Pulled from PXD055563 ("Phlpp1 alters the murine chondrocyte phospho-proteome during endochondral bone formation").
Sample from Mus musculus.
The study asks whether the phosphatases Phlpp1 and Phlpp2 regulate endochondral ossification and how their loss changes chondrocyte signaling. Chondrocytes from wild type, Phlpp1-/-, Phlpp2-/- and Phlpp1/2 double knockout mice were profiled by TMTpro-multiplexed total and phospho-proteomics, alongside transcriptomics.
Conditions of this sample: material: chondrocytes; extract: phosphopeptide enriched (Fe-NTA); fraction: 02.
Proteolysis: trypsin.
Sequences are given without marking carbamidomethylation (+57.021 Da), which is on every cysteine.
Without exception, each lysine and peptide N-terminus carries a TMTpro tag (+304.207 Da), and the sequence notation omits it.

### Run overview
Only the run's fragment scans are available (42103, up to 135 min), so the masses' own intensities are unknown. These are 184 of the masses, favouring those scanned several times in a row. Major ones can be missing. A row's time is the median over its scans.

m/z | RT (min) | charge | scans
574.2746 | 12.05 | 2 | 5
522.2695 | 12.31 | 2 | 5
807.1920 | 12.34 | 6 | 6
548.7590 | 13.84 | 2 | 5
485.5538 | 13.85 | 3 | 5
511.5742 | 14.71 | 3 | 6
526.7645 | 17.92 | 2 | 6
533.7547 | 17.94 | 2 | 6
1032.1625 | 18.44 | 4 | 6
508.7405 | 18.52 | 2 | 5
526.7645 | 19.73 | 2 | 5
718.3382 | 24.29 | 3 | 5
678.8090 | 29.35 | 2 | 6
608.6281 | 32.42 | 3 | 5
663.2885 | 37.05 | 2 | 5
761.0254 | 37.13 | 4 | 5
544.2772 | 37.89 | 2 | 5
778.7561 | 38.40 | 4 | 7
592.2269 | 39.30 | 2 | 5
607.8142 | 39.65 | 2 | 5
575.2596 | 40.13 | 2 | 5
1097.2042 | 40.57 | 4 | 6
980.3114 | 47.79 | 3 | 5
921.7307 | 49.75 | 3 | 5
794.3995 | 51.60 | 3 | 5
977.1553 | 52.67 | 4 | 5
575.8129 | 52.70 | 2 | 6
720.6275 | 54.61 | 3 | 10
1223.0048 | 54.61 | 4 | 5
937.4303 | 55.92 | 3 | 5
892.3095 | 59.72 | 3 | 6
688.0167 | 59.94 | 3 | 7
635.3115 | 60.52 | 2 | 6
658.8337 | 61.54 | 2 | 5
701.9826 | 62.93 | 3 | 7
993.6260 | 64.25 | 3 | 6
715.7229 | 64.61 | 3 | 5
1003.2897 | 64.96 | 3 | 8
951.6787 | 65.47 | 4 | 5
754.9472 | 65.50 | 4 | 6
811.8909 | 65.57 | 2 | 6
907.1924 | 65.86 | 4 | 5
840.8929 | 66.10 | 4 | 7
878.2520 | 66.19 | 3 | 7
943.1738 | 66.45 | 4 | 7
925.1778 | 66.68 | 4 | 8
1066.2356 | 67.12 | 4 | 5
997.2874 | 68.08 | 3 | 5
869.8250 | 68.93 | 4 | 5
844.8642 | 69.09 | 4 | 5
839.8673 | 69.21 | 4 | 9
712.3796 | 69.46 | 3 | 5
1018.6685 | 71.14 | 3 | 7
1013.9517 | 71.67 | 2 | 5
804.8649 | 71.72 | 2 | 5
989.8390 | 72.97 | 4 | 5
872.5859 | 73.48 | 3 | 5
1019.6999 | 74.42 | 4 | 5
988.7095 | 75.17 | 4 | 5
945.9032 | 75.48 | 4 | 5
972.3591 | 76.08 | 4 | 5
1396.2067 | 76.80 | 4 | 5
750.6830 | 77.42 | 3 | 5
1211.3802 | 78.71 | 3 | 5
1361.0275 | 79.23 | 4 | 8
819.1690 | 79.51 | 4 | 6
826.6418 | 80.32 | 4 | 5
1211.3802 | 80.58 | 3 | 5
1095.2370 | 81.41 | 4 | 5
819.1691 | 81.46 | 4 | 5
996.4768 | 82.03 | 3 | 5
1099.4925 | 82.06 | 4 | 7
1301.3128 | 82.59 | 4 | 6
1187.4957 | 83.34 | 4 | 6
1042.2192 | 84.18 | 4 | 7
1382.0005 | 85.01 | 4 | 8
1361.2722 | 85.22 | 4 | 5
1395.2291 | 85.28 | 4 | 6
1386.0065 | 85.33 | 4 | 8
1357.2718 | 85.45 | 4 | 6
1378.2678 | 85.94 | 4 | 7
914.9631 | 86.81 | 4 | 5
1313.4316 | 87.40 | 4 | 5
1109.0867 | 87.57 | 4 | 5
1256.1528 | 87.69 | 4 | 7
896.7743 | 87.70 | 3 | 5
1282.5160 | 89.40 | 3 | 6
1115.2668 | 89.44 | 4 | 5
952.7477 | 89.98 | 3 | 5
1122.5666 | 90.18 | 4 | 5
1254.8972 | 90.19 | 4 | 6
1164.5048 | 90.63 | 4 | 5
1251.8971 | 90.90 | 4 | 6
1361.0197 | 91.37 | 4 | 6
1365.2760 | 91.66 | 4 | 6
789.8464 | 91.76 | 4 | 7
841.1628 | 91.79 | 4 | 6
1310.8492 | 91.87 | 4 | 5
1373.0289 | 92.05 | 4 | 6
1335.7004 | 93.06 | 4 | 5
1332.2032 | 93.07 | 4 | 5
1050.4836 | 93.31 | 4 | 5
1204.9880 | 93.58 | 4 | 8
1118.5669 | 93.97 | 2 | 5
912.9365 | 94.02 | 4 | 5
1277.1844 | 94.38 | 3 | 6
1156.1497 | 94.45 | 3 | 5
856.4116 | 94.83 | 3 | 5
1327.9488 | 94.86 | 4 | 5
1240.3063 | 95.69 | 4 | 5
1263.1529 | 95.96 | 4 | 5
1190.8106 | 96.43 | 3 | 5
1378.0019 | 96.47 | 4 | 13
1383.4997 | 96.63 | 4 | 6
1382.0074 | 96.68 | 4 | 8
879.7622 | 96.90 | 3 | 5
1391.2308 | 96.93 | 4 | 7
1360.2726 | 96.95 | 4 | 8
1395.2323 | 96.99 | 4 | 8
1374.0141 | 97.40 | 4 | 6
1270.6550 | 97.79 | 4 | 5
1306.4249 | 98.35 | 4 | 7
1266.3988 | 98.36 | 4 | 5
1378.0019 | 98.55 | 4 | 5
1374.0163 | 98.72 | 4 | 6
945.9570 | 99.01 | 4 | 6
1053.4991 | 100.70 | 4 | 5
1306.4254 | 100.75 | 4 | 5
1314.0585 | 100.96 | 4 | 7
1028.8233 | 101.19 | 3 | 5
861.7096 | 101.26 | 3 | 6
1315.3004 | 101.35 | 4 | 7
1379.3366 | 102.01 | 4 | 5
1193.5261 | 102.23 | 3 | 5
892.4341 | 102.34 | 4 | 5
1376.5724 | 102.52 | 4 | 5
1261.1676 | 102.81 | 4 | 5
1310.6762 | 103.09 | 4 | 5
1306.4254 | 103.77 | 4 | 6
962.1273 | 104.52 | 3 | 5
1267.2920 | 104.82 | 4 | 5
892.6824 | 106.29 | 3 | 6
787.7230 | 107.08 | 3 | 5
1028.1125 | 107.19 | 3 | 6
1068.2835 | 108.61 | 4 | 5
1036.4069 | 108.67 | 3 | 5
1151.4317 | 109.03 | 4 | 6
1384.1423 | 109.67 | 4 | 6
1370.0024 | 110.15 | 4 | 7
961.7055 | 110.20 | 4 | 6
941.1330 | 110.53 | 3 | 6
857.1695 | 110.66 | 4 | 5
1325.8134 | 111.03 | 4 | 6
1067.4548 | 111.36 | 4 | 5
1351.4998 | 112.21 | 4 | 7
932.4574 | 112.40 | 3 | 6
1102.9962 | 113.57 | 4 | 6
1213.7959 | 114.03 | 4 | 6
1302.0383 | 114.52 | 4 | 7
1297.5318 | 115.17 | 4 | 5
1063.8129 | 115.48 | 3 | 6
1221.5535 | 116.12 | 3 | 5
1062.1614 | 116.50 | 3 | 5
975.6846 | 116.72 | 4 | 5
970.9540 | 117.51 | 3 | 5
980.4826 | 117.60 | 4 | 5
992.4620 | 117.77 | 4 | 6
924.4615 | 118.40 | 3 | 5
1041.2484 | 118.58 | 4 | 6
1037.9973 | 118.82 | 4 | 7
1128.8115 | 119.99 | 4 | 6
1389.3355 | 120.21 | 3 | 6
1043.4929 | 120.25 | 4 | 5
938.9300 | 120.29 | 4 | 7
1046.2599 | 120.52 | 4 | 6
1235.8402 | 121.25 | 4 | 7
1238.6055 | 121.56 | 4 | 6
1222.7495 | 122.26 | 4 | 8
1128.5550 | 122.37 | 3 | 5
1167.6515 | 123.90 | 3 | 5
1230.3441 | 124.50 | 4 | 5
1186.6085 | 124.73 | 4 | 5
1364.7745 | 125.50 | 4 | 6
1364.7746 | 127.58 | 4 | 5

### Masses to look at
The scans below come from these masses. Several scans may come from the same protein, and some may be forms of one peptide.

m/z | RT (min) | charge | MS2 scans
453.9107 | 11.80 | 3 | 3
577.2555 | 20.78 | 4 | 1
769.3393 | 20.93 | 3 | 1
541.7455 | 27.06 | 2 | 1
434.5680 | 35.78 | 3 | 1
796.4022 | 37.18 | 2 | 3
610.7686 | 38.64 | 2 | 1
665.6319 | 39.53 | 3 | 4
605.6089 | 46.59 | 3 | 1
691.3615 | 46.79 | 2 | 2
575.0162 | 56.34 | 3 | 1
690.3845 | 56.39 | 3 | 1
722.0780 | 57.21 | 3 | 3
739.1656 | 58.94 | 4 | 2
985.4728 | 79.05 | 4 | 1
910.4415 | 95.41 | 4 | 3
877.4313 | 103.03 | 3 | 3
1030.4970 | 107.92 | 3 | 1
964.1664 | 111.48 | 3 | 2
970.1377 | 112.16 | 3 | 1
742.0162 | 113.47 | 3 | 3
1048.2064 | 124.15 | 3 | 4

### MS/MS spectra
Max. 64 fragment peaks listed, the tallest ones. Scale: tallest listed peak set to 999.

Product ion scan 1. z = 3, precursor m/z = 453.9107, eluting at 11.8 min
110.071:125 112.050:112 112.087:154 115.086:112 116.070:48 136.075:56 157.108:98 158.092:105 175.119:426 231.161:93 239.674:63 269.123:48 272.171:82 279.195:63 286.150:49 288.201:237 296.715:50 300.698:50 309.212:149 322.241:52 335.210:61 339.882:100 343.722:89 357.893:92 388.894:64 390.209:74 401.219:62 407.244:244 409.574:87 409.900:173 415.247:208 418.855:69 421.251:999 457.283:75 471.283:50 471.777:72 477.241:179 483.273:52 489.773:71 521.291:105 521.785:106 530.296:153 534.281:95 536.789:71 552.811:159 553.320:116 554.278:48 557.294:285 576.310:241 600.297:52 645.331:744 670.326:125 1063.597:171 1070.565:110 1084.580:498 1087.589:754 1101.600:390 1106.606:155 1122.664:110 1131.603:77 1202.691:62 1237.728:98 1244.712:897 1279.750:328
What each peak is: immonium R-NH3 112.087, y_1-H2O 157.108, y_1-NH3 158.092, y_1 175.119, b_1(2+) 231.161, y_2-NH3 286.150, b_2-NH3(2+) 300.698, b_2(2+) 309.212, b_3-H3PO4(2+) 343.722, y_3 390.209, y_7-H3PO4(2+) 401.219, precursor-H3PO4(3+) 421.251, y_4 477.241, y_5 576.310, y_6-H3PO4 645.331
Sequences that fit:
- RRS[Phospho]VSSQR: near certain
Source protein: Bcl-2-associated transcription factor 1 (Bclaf1, Q8K019)

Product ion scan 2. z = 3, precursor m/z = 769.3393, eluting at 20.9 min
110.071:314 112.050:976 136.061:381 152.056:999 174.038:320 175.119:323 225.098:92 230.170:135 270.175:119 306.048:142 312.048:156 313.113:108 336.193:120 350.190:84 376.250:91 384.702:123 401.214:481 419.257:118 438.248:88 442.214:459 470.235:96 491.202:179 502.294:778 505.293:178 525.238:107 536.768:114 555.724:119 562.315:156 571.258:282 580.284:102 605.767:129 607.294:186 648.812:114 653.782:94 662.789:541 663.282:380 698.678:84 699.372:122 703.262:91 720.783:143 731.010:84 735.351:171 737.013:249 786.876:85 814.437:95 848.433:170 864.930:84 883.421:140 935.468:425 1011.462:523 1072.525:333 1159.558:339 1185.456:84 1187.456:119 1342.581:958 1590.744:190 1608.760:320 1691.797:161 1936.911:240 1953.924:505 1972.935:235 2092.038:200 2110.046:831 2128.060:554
What each peak is: immonium H 110.071, y_1 175.119, y_3 401.214, b_1 419.257, y_4-H3PO4 470.235, b_2-H3PO4 502.294, b_6(2+) 525.238, y_9-H3PO4(2+) 536.768, y_10-H3PO4(2+) 580.284, y_5-H3PO4 607.294, y_11-H3PO4(2+) 648.812, y_6-H3PO4 735.351, b_5-H3PO4 814.437, y_7-H3PO4 848.433, y_8-H3PO4 935.468, y_9-H3PO4 1072.525, y_10-H3PO4 1159.558, b_9-H2O 1342.581, y_14-H3PO4 1608.760
Sequences that fit:
- NT[Phospho]PSQHSHSIQHS[Phospho]PER: near certain
Source protein: Bcl-2-associated transcription factor 1 (Bclaf1, Q8K019)

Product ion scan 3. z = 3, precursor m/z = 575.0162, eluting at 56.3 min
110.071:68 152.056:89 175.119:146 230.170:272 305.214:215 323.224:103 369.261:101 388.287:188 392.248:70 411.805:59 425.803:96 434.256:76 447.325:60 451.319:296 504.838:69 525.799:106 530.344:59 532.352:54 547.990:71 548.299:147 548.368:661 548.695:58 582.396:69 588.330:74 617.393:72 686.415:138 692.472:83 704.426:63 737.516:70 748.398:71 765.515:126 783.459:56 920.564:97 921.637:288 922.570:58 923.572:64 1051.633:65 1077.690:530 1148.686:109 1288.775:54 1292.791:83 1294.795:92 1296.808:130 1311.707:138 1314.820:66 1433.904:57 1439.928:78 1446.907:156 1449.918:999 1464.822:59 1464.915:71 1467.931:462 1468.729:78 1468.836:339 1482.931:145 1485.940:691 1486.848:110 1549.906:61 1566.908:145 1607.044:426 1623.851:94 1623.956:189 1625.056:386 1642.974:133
What each peak is: whole tag 305.214, b_1(2+) 369.261, b_2(2+) 425.803, y_1 451.319, b_4(2+) 504.838, y_2 548.368, y_3-H3PO4 617.393, y_4-H3PO4 704.426, b_1 737.516, b_3 921.637, b_5-H3PO4 1077.690
Sequences that fit:
- KLASS[Phospho]PK: near certain
Source protein: Ribosome-binding protein 1 (Rrbp1, Q99PL5)

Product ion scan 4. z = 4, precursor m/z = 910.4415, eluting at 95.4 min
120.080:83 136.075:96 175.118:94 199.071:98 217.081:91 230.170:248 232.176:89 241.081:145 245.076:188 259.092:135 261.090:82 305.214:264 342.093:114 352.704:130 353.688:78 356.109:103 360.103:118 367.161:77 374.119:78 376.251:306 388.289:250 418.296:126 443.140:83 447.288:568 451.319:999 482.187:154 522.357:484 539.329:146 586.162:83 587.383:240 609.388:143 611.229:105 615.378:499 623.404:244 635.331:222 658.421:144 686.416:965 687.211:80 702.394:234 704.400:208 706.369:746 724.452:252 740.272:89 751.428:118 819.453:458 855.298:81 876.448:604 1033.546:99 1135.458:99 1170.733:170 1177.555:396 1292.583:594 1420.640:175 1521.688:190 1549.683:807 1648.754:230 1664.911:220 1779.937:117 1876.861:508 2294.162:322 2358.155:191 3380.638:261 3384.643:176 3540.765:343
What each peak is: immonium F 120.080, immonium Y 136.075, whole tag 305.214, b_4(2+) 352.704, y_1 451.319, y_2 522.357, y_3 609.388, b_4 704.400, y_8-H3PO4(2+) 751.428, b_6 876.448, y_5 1170.733, b_8 1177.555, b_9 1292.583, b_10 1420.640, a_11 1521.688, b_11 1549.683, b_12 1648.754, y_9-H3PO4 1664.911, y_10-H3PO4 1779.937, b_14 1876.861
Sequences that fit:
- GRADGDWDDQEVLDYFS[Phospho]DKESAK: near certain
Source protein: Bcl-2-associated transcription factor 1 (Bclaf1, Q8K019)

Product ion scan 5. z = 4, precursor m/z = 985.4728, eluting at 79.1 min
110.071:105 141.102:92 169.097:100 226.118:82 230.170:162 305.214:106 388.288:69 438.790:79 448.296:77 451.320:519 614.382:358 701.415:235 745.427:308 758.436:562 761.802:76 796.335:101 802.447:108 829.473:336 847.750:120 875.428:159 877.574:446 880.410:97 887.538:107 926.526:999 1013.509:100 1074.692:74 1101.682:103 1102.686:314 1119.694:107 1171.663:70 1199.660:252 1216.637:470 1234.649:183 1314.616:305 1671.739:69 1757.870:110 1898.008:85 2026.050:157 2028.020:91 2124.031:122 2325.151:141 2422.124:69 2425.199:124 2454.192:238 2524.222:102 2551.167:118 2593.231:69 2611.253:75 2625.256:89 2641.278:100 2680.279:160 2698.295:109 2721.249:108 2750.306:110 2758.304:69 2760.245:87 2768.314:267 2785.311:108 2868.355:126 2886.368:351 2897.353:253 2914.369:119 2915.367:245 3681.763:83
What each peak is: int(PA-CO) 141.102, int(PA) 169.097, int(PAG) 226.118, whole tag 305.214, y_1 451.320, y_2 614.382, y_3 701.415, b_4-H3PO4 745.427, y_4 758.436, b_5-H3PO4 802.447, y_5 829.473, y_6 926.526, b_6 1013.509, b_8-H3PO4 1216.637, b_8 1314.616, b_13-H3PO4 1757.870, b_15-H3PO4 2028.020, b_18-H3PO4 2325.151, b_19-H3PO4 2454.192, y_22 2625.256, b_24-H3PO4 2915.367
Sequences that fit:
- TRNS[Phospho]GIWDSPELDRNPAEEASSSEPAGSYK: toss-up
- T[Phospho]RNSGIWDSPELDRNPAEEASSSEPAGSYK: long shot
- TRNSGIWDS[Phospho]PELDRNPAEEASSSEPAGSYK: long shot
Source protein: Rho guanine nucleotide exchange factor 11 (Arhgef11, Q68FM7)

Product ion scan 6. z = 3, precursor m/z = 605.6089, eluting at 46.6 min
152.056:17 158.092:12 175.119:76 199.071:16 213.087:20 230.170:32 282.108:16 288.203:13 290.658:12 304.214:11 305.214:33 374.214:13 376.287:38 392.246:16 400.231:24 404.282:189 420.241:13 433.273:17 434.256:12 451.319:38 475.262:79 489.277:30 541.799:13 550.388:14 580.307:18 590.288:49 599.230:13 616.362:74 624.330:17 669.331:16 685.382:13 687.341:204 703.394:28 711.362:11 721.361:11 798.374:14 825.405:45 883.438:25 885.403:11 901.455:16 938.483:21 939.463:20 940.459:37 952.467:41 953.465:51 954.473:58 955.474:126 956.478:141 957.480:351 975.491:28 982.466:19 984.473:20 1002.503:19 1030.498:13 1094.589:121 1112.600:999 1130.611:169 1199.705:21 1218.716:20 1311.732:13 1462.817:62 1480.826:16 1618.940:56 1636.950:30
What each peak is: y_1-NH3 158.092, y_1 175.119, whole tag 305.214, y_3 374.214, a_1 376.287, b_1 404.282, y_4 475.262, y_5 590.288, b_3 616.362, y_6-H2O 669.331, b_4-H2O 685.382, y_6 687.341, b_4 703.394, y_7-H2O 798.374, y_8-H3PO4 885.403, b_6-H3PO4 901.455, b_7-H3PO4 1030.498
Sequences that fit:
- VPDSES[Phospho]EPDTAQR: near certain
Source protein: Ribosomal RNA processing protein 1 homolog B (Rrp1b, Q91YK2)

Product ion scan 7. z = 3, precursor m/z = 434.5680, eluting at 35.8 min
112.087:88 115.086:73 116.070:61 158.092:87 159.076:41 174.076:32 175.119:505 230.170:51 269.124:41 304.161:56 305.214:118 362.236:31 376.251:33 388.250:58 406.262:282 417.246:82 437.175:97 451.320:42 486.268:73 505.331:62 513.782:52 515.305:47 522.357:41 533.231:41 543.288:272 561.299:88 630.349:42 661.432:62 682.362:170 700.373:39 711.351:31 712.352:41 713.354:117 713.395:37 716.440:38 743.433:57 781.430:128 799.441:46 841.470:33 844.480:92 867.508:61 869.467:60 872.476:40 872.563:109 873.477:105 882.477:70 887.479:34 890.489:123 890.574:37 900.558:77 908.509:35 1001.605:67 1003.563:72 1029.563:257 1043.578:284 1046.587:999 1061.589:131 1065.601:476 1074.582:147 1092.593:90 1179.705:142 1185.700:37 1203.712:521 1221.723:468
What each peak is: immonium R-NH3 112.087, y_1-NH3 158.092, y_1 175.119, y_2 304.161, whole tag 305.214, b_1 406.262, y_3 417.246, y_4-H3PO4 486.268, b_2 505.331, b_7-H3PO4(2+) 515.305, y_5-H3PO4 543.288, b_3 661.432, b_6-H3PO4 900.558
Sequences that fit:
- TVRGS[Phospho]LER: near certain
Source protein: Caveolae-associated protein 1 (Cavin1, O54724)

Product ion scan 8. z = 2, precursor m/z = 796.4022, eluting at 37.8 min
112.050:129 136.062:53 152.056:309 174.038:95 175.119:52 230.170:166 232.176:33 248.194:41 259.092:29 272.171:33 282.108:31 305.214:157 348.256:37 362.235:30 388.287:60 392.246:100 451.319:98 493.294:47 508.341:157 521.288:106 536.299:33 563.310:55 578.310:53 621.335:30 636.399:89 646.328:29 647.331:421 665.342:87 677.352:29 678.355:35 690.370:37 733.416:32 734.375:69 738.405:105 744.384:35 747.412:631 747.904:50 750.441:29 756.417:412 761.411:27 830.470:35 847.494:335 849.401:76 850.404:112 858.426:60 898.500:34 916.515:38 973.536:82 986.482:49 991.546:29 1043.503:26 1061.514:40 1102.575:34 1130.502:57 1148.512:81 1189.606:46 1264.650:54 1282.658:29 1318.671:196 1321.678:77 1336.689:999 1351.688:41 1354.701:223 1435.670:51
What each peak is: whole tag 305.214, b_1 392.246, y_1 451.319, a_2 493.294, y_2 508.341, b_2 521.288, b_3 578.310, y_3 636.399, b_4-H3PO4 647.331, y_4-NH3 733.416, b_5-H3PO4 744.384, precursor-H3PO4(2+) 747.412, y_4 750.441, y_5-NH3 830.470, y_5 847.494, b_6-H3PO4 858.426, y_6-H3PO4 916.515, y_7-H3PO4 973.536, b_7-H3PO4 986.482, b_8-H3PO4 1043.503, y_8-H3PO4 1102.575
Sequences that fit:
- SEGS[Phospho]PNQGK: near certain
Source protein: Ribosome-binding protein 1 (Rrbp1, Q99PL5)

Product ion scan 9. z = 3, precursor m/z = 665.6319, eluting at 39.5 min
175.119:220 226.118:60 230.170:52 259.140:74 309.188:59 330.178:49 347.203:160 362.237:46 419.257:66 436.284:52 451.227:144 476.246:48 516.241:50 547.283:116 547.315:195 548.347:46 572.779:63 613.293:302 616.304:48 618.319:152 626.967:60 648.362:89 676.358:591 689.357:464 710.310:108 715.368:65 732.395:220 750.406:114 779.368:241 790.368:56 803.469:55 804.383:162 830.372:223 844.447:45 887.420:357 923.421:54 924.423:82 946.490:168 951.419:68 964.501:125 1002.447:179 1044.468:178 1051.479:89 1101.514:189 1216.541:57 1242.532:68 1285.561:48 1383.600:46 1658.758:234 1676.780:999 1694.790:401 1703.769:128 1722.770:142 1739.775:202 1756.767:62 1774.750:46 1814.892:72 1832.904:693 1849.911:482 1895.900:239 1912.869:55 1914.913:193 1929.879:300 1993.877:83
What each peak is: y_1 175.119, y_2-NH3 259.140, b_3-H3PO4(2+) 309.188, y_3-NH3 330.178, y_3 347.203, y_4 476.246, y_5 547.283, b_2 548.347, y_6 618.319, y_7 689.357, b_4-H3PO4 732.395, y_8 804.383, b_4 830.372, y_9-CH4SO 887.420, b_6-H3PO4 946.490, y_9 951.419, y_10-CH4SO 1002.447, b_6 1044.468, y_11-CH4SO 1101.514, y_12-CH4SO 1216.541, b_8-CH4SO 1242.532, b_14-CH4SO 1756.767
Sequences that fit:
- SRS[Phospho]DVDM[Oxidation]DAAAEATR: very likely
Source protein: Rho guanine nucleotide exchange factor 11 (Arhgef11, Q68FM7)

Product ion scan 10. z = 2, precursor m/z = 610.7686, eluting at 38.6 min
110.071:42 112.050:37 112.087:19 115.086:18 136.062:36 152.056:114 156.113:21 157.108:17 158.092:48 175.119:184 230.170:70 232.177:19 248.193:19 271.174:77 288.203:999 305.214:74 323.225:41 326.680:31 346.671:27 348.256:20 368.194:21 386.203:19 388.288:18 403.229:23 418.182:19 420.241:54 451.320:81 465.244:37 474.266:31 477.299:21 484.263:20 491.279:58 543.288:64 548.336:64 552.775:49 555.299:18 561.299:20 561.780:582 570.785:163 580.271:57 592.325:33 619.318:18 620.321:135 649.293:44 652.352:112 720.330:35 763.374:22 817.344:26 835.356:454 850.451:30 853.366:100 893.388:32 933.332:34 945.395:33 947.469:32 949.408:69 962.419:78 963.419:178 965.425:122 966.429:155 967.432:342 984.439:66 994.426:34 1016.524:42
What each peak is: immonium R-NH3 112.087, y_1-H2O 157.108, y_1-NH3 158.092, y_1 175.119, y_2-NH3 271.174, y_2 288.203, whole tag 305.214, y_3-NH3 386.203, y_3 403.229, b_1 465.244, y_4 474.266, y_5-H3PO4 543.288, precursor-H3PO4(2+) 561.780, b_2 580.271, b_3-H3PO4 649.293, b_4-H3PO4 720.330, b_5-H3PO4 835.356, b_5 933.332
Sequences that fit:
- CDS[Phospho]ADLR: near certain
Source protein: Bcl-2-associated transcription factor 1 (Bclaf1, Q8K019)

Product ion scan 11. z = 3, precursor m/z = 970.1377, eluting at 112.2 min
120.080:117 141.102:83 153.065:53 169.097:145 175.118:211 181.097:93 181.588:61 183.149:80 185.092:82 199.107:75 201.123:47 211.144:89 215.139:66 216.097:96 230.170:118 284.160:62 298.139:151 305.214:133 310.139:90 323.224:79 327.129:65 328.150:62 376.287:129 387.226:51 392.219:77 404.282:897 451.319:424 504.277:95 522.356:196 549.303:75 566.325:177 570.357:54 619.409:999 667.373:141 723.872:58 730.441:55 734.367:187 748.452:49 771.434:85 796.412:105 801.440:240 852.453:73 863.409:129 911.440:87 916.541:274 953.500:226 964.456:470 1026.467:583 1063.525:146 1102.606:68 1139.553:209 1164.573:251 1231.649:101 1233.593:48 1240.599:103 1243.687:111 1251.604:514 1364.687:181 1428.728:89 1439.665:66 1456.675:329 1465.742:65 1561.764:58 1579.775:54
What each peak is: y_1 175.118, whole tag 305.214, a_1 376.287, b_1 404.282, y_4 504.277, b_3-H3PO4 570.357, y_6 734.367, b_6-H3PO4 801.440, y_7 863.409, y_8 964.456, y_9 1063.525, b_9-H3PO4 1102.606, y_10 1164.573, b_10-H3PO4 1231.649, y_11-H2O 1233.593, y_11 1251.604, y_12 1364.687, y_13 1465.742, y_14-H2O 1561.764, y_14 1579.775
Sequences that fit:
- VPS[Phospho]SGSSTLENTLSTVTETETLDR: toss-up
- VPSS[Phospho]GSSTLENTLSTVTETETLDR: long shot
- VPSSGS[Phospho]STLENTLSTVTETETLDR: long shot
- VPSSGSS[Phospho]TLENTLSTVTETETLDR: long shot
Source protein: Protein TALPID3 (Talpid3, E9PV87)

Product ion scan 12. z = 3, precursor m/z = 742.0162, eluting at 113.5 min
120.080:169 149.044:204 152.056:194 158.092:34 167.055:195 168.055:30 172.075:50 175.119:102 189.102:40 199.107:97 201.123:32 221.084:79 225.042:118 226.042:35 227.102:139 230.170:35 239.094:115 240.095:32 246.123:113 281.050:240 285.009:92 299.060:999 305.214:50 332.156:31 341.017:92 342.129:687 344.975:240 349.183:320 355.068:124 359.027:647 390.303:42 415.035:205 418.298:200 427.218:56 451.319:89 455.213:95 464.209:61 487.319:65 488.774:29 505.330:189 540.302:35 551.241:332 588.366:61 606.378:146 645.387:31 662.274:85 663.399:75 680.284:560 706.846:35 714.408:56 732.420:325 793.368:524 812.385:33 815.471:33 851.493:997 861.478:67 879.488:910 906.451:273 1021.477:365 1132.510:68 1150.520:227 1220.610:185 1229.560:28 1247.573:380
What each peak is: immonium F 120.080, y_1-NH3 158.092, y_1 175.119, int(PE-CO) 199.107, int(PE) 227.102, whole tag 305.214, y_3-NH3 332.156, int(PED) 342.129, y_3 349.183, a_1 390.303, b_1 418.298, int(PEDL) 455.213, y_4 464.209, b_2-H2O 487.319, b_2 505.330, y_5 551.241, b_3-H2O 588.366, b_3 606.378, b_4-H2O 645.387, y_6-H2O 662.274, b_4 663.399, y_6 680.284, b_5-H3PO4 732.420, y_7 793.368, b_5-H2O 812.385, b_6-H3PO4 879.488, y_8 906.451, y_9 1021.477, y_10-H2O 1132.510, y_10 1150.520, b_9-H3PO4 1220.610, y_11-H2O 1229.560, y_11 1247.573
Sequences that fit:
- LSTGS[Phospho]FPEDLLESDSSR: near certain
Source protein: Rho guanine nucleotide exchange factor 11 (Arhgef11, Q68FM7)

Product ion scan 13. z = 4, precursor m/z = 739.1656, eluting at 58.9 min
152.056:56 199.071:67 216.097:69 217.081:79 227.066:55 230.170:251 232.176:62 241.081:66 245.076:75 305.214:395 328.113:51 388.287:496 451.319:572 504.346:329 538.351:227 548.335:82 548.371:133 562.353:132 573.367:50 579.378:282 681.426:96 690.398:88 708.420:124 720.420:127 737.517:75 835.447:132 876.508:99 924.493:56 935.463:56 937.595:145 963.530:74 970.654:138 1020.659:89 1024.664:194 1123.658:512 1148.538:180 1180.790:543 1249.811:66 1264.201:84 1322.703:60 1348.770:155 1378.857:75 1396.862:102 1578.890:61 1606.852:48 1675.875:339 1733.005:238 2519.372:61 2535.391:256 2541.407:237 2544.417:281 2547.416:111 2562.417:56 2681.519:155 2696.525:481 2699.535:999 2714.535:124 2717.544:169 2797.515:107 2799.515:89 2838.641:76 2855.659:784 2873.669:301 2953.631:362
What each peak is: whole tag 305.214, y_1 451.319, y_2 538.351, b_1 737.517, b_3 937.595, y_3 970.654, b_5 1123.658, y_5 1180.790, y_6-H3PO4 1249.811, b_7 1348.770, y_7-H3PO4 1378.857, b_9 1606.852, b_10-H3PO4 1675.875, y_10-H3PO4 1733.005, precursor 2953.631
Sequences that fit:
- KAEGEPQEES[Phospho]PLKSK: near certain
Source protein: Bcl-2-associated transcription factor 1 (Bclaf1, Q8K019)

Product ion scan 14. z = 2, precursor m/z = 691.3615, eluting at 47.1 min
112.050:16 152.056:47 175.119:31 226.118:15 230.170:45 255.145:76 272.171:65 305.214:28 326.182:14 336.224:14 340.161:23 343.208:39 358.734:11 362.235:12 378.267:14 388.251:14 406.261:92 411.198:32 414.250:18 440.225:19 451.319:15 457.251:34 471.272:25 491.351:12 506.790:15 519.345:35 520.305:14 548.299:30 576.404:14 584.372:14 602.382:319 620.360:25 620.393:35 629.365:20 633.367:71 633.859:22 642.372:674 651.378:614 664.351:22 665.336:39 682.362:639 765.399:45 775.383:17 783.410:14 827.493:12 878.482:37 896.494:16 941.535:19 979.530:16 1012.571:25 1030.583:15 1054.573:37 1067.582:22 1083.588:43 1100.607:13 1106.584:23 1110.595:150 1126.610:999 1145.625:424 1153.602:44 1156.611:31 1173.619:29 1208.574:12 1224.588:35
What each peak is: y_1 175.119, int(PQ) 226.118, y_2-NH3 255.145, y_2 272.171, whole tag 305.214, y_3-NH3 326.182, int(PQN) 340.161, y_3 343.208, a_1 378.267, b_1 406.261, int(PQNA) 411.198, y_4-NH3 440.225, y_4 457.251, a_2 491.351, b_2 519.345, b_3-H3PO4 602.382, precursor-H3PO4(2+) 642.372, y_6-NH3 665.336, y_6 682.362, y_7-H3PO4 765.399, b_5-H3PO4 827.493, y_8-H3PO4 878.482, b_6-H3PO4 941.535, b_7-H3PO4 1012.571
Sequences that fit:
- TIT[Phospho]PQNAPR: near certain
Source protein: Bcl-2-associated transcription factor 1 (Bclaf1, Q8K019)

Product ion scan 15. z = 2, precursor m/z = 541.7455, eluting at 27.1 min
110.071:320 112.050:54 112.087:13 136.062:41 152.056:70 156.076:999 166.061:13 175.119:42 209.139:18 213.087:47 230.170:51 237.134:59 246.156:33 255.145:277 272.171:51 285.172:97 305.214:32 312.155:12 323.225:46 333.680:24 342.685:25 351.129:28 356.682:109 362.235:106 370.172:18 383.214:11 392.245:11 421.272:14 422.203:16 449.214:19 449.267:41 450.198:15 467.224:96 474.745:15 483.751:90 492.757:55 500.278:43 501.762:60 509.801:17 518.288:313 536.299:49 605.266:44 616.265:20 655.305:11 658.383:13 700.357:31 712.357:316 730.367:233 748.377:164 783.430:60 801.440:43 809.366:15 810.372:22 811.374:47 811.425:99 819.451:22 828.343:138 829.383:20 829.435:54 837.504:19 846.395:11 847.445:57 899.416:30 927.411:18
What each peak is: immonium H 110.071, y_1 156.076, int(PD) 213.087, y_2-H2O 237.134, y_2 255.145, whole tag 305.214, int(PDV) 312.155, b_1 362.235, y_3 370.172, a_2 421.272, y_4-H2O 449.214, b_2 449.267, y_4 467.224, precursor-H3PO4(2+) 492.757, b_3-H3PO4 518.288, b_3 616.265, b_5-H3PO4 730.367, b_5 828.343, b_6-H3PO4 829.435, a_6 899.416, b_6 927.411
Sequences that fit:
- GSS[Phospho]PDVH: near certain
Source protein: Caveolae-associated protein 1 (Cavin1, O54724)

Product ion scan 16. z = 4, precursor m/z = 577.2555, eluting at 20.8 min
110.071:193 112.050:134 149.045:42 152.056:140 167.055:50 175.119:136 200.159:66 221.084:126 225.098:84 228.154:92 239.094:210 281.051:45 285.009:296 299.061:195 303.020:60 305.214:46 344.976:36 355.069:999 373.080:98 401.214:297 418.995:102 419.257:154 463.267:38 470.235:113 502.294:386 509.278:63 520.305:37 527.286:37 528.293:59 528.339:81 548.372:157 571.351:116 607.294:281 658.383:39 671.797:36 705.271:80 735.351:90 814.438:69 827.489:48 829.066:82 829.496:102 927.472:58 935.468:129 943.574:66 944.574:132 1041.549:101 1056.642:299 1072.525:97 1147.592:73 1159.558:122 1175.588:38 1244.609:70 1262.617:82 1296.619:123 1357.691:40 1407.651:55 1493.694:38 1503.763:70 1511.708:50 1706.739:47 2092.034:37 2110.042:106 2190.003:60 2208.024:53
The same neutral mass as scan 2, at another charge and at about the same time. Recurring here: scan 2's b_1, y_1 and y_3.
What each peak is: immonium H 110.071, y_1 175.119, whole tag 305.214, y_3 401.214, b_1 419.257, y_4-H3PO4 470.235, b_2-H3PO4 502.294, y_5-H3PO4 607.294, b_9-H2O(2+) 671.797, y_5 705.271, y_6-H3PO4 735.351, b_5-H3PO4 814.438, y_8-H3PO4 935.468, y_9-H3PO4 1072.525, y_10-H3PO4 1159.558, b_8-H3PO4 1175.588, b_9-H3PO4 1262.617, y_11-H3PO4 1296.619, b_11-H3PO4 1503.763, y_13-H3PO4 1511.708, y_14 1706.739
Sequences that fit:
- NT[Phospho]PSQHSHSIQHS[Phospho]PER: likely
- NTPS[Phospho]QHSHSIQHS[Phospho]PER: long shot
Source protein: Bcl-2-associated transcription factor 1 (Bclaf1, Q8K019)

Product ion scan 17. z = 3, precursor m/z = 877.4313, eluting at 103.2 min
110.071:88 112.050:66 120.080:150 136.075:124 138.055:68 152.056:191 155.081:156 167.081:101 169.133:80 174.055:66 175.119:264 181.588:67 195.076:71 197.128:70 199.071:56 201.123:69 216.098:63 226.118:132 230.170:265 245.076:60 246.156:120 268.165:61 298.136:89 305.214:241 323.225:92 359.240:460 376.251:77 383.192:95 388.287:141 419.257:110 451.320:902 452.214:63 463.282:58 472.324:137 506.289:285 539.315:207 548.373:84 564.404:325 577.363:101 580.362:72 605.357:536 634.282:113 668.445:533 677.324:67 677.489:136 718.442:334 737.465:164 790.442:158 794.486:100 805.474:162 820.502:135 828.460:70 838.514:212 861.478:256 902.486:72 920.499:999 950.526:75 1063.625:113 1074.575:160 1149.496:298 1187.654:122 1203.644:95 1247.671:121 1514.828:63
What each peak is: int(PG) 155.081, int(PV-CO) 169.133, y_1 175.119, int(PV) 197.128, int(LS) 201.123, int(PQ) 226.118, y_2 246.156, int(PGL) 268.165, whole tag 305.214, y_3 359.240, int(DPGL) 383.192, b_1 419.257, y_4 472.324, b_2 506.289, a_3 577.363, b_3 605.357, y_6 668.445, b_4 718.442, y_7-H3PO4 737.465, b_5 805.474, y_8-H3PO4 838.514, b_6-H2O 902.486, b_6 920.499, y_10-H3PO4 1063.625, b_8 1074.575, b_9 1187.654
Sequences that fit:
- NSVLSDPGLDS[Phospho]PQTS[Phospho]PVILAR: near certain
Source protein: Rho guanine nucleotide exchange factor 11 (Arhgef11, Q68FM7)

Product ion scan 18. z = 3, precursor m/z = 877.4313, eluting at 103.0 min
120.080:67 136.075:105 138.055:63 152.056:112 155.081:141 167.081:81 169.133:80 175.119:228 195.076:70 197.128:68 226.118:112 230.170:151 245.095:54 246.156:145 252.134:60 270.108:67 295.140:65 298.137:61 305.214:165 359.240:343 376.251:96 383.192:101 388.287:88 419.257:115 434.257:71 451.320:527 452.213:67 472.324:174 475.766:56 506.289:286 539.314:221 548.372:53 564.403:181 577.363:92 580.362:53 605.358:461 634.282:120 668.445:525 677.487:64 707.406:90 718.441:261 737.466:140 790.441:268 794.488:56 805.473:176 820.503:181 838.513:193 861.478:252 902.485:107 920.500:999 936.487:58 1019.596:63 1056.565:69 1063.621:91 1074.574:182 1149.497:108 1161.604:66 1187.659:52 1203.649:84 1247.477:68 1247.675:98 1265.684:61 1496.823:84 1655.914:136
Same precursor as scan 17 and at about the same time. The peaks in common include that scan's b_6, b_8, b_9, y_1, y_2, y_3, y_4 and y_6.
What each peak is: int(PG) 155.081, int(PV-CO) 169.133, y_1 175.119, int(PV) 197.128, int(PQ) 226.118, y_2 246.156, int(DPG) 270.108, whole tag 305.214, y_3 359.240, int(DPGL) 383.192, b_1 419.257, y_4 472.324, b_2 506.289, a_3 577.363, b_3 605.358, y_6 668.445, b_4 718.441, y_7-H3PO4 737.466, b_5 805.473, y_8-H3PO4 838.513, b_6-H2O 902.485, b_6 920.500, y_8 936.487, b_8-H2O 1056.565, y_10-H3PO4 1063.621, b_8 1074.574, y_10 1161.604, b_9 1187.659
Sequences that fit:
- NSVLSDPGLDS[Phospho]PQTS[Phospho]PVILAR: near certain
Source protein: Rho guanine nucleotide exchange factor 11 (Arhgef11, Q68FM7)

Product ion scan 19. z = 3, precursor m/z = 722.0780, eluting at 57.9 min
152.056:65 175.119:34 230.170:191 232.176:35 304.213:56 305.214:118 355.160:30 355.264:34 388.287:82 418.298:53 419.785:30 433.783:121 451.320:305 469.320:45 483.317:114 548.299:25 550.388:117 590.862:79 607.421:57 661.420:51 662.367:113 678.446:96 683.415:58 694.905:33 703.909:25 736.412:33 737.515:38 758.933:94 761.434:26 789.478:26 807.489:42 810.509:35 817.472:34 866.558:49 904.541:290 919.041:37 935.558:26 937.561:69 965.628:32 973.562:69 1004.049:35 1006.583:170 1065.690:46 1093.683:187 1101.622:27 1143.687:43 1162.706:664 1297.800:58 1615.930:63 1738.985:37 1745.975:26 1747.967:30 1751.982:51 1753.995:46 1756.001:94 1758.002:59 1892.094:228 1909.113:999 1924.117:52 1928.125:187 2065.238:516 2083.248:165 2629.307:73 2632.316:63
What each peak is: whole tag 305.214, int(PEQ) 355.160, b_2(2+) 433.783, y_1 451.320, b_3(2+) 483.317, y_2 550.388, y_3-NH3 661.420, y_3 678.446, b_7-H3PO4(2+) 694.905, b_1 737.515, b_8-H3PO4(2+) 758.933, y_4-H2O 789.478, y_4 807.489, b_2 866.558, y_5 904.541, b_3 965.628, y_6-H3PO4 973.562, a_4 1065.690, b_4 1093.683, y_7-H3PO4 1101.622, b_5-H3PO4 1162.706, b_9-H3PO4 1615.930
Sequences that fit:
- KEVQS[Phospho]PEQVK: near certain
Source protein: Bcl-2-associated transcription factor 1 (Bclaf1, Q8K019)

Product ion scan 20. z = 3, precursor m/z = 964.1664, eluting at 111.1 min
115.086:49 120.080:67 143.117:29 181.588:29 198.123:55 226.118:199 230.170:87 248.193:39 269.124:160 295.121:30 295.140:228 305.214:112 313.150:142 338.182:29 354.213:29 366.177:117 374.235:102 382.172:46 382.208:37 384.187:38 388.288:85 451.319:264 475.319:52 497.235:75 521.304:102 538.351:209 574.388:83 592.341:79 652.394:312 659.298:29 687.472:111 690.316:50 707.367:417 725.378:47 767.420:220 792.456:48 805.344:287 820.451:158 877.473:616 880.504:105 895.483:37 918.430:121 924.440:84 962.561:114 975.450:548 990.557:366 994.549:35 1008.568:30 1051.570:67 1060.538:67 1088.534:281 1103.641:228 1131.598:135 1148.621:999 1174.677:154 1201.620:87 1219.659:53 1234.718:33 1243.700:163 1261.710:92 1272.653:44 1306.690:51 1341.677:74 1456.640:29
What each peak is: immonium F 120.080, int(PQ-CO) 198.123, int(PQ) 226.118, int(PGN) 269.124, int(SPQ-H2O) 295.140, whole tag 305.214, int(SPQ) 313.150, int(PGNL) 382.208, int(ASPQ) 384.187, y_1 451.319, int(PGNLD) 497.235, b_2-H3PO4 521.304, y_2 538.351, b_3-H3PO4 592.341, y_3 652.394, b_3 690.316, b_4-H3PO4 707.367, y_4 767.420, b_4 805.344, b_5-H3PO4 820.451, b_6-H3PO4 877.473, y_5 880.504, b_5 918.430, b_6 975.450, b_7-H3PO4 990.557, y_6 994.549, y_7 1051.570, a_7 1060.538, b_7 1088.534, b_8-H3PO4 1103.641, y_8-NH3 1131.598, y_8 1148.621, b_9-H3PO4 1174.677, b_8 1201.620, y_9 1219.659, b_10-H3PO4 1261.710, b_9 1272.653, y_10 1306.690, b_10-H2O 1341.677
Sequences that fit:
- S[Phospho]FADIGILASPQSAPGNLDNSK: near certain
Source protein: Sodium bicarbonate cotransporter 3 (Slc4a7, Q8BTY2)

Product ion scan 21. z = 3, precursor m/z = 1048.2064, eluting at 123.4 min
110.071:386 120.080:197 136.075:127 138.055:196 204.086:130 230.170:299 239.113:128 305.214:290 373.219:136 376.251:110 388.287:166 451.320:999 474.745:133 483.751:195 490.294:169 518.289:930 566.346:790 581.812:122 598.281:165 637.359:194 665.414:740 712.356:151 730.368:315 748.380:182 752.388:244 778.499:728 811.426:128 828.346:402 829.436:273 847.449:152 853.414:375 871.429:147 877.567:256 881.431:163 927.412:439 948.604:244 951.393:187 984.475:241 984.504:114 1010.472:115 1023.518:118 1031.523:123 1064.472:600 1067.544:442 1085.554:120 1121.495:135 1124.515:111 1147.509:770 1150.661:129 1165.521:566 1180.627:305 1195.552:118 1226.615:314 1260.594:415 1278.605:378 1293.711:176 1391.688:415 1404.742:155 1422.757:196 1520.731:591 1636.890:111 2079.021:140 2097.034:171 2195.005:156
What each peak is: immonium H 110.071, int(HT) 239.113, whole tag 305.214, y_1 451.320, b_7-H3PO4(2+) 483.751, b_3-H3PO4 518.289, y_2 566.346, y_3 665.414, b_5-H3PO4 730.368, y_4 778.499, b_5 828.346, b_6-H3PO4 829.436, y_5 877.567, b_6 927.412, y_6 948.604, b_7 1064.472, b_8-H3PO4 1067.544, b_18-H2O(2+) 1124.515, b_8-H2O 1147.509, y_8 1150.661, b_8 1165.521, b_9-H3PO4 1180.627, b_9-H2O 1260.594, b_9 1278.605, b_10-H3PO4 1293.711, b_10 1391.688, b_11-H3PO4 1422.757, b_11 1520.731, b_13-H3PO4 1636.890, b_17-H3PO4 2097.034, b_17 2195.005
Sequences that fit:
- GSS[Phospho]PDVHTLLEITEESDAVLVDK: very likely
- GS[Phospho]SPDVHTLLEITEESDAVLVDK: long shot
Source protein: Caveolae-associated protein 1 (Cavin1, O54724)

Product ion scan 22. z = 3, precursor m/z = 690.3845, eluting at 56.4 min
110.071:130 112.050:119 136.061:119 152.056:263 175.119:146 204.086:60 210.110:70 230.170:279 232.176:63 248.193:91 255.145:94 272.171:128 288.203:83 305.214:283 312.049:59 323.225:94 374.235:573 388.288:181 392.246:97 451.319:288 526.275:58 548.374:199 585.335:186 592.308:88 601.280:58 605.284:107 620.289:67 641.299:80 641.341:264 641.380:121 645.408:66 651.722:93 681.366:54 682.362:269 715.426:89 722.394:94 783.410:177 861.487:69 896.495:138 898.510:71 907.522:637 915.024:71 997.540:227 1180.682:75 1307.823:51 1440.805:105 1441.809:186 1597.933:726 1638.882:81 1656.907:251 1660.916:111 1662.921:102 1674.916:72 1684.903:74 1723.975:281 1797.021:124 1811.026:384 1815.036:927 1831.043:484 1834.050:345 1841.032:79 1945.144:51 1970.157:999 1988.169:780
Against scan 14, this peptide measures about 687.42 Da heavier. Shared peaks include that scan's y_1, y_2 and y_6.
What each peak is: y_1 175.119, y_2-NH3 255.145, y_2 272.171, whole tag 305.214, b_7-H3PO4(2+) 645.408, y_6 682.362, y_10(2+) 715.426, y_7 783.410, y_8 896.495, y_9 997.540, y_12 1597.933
Sequences that fit:
- S[Phospho]PAKTITPQNAPR: near certain
Source protein: Bcl-2-associated transcription factor 1 (Bclaf1, Q8K019)

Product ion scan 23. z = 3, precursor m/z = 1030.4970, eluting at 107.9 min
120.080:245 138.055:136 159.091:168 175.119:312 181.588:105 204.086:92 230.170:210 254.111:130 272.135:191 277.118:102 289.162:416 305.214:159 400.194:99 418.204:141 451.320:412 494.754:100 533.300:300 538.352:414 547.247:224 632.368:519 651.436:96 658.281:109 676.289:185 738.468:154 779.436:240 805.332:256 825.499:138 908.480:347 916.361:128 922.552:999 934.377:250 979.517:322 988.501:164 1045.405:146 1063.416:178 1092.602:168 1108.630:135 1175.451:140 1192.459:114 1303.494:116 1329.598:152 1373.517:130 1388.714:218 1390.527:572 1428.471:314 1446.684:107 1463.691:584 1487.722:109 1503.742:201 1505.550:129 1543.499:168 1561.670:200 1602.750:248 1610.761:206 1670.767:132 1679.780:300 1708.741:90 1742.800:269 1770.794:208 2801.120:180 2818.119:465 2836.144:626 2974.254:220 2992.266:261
What each peak is: immonium F 120.080, immonium W 159.091, whole tag 305.214, y_1 451.320, b_6-H3PO4(2+) 494.754, y_2 538.352, y_3 651.436, y_4 738.468, y_5 825.499, y_6 922.552, b_6-H3PO4 988.501, y_7 1108.630, b_11-H3PO4 1463.691, b_11 1561.670, b_12-H3PO4 1610.761, b_12 1708.741, b_13-H3PO4 1770.794
Sequences that fit:
- RIS[Phospho]DDDTATSDFCLWPSSLSK: very likely
Source protein: Runt-related transcription factor 2 (Runx2, Q08775)

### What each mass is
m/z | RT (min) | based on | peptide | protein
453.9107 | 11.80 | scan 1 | RRS[Phospho]VSSQR | Bclaf1
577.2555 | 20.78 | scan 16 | NT[Phospho]PSQHSHSIQHS[Phospho]PER (site uncertain) | Bclaf1
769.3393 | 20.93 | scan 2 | NT[Phospho]PSQHSHSIQHS[Phospho]PER | Bclaf1
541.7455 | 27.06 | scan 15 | GSS[Phospho]PDVH | Cavin1
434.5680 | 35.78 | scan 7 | TVRGS[Phospho]LER | Cavin1
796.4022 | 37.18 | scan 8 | SEGS[Phospho]PNQGK | Rrbp1
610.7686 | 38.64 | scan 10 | CDS[Phospho]ADLR | Bclaf1
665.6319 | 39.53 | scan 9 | SRS[Phospho]DVDM[Oxidation]DAAAEATR | Arhgef11
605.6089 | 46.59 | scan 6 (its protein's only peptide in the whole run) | VPDSES[Phospho]EPDTAQR | Rrp1b (rests on one peptide)
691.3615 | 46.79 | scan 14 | TIT[Phospho]PQNAPR | Bclaf1
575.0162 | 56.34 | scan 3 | KLASS[Phospho]PK | Rrbp1
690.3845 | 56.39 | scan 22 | S[Phospho]PAKTITPQNAPR | Bclaf1
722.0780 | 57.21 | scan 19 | KEVQS[Phospho]PEQVK | Bclaf1
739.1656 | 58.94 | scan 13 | KAEGEPQEES[Phospho]PLKSK | Bclaf1
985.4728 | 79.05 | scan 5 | TRNS[Phospho]GIWDSPELDRNPAEEASSSEPAGSYK (site uncertain) | Arhgef11
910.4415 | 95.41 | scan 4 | GRADGDWDDQEVLDYFS[Phospho]DKESAK | Bclaf1
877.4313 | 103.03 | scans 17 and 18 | NSVLSDPGLDS[Phospho]PQTS[Phospho]PVILAR | Arhgef11
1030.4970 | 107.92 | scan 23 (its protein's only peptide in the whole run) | RIS[Phospho]DDDTATSDFCLWPSSLSK | Runx2 (rests on one peptide)
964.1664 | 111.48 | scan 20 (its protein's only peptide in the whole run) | S[Phospho]FADIGILASPQSAPGNLDNSK | Slc4a7 (rests on one peptide)
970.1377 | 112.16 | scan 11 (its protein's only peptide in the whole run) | VPS[Phospho]SGSSTLENTLSTVTETETLDR (site uncertain) | Talpid3 (rests on one peptide)
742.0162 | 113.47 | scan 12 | LSTGS[Phospho]FPEDLLESDSSR | Arhgef11
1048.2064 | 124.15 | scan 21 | GSS[Phospho]PDVHTLLEITEESDAVLVDK (site uncertain) | Cavin1

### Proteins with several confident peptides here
- Scans 1, 2, 4, 10, 13, 14, 16, 19 and 22: 8 peptides of Bcl-2-associated transcription factor 1 (Bclaf1, Q8K019). These scans cover residues 117-124, 168-182, 255-270, 299-311, 367-389, 490-499 and 686-692 of its 919 residues.
- Scans 3 and 8: 2 peptides of Ribosome-binding protein 1 (Rrbp1, Q99PL5). These scans cover residues 131-137 and 763-771 of its 1605 residues.
- Scans 5, 9, 12, 17 and 18: 4 peptides of Rho guanine nucleotide exchange factor 11 (Arhgef11, Q68FM7). These scans cover residues 281-301, 618-634, 663-677 and 1318-1347 of its 1552 residues.
- Scans 7, 15 and 21: 3 peptides of Caveolae-associated protein 1 (Cavin1, O54724). These scans cover residues 125-132 and 366-388 of its 392 residues.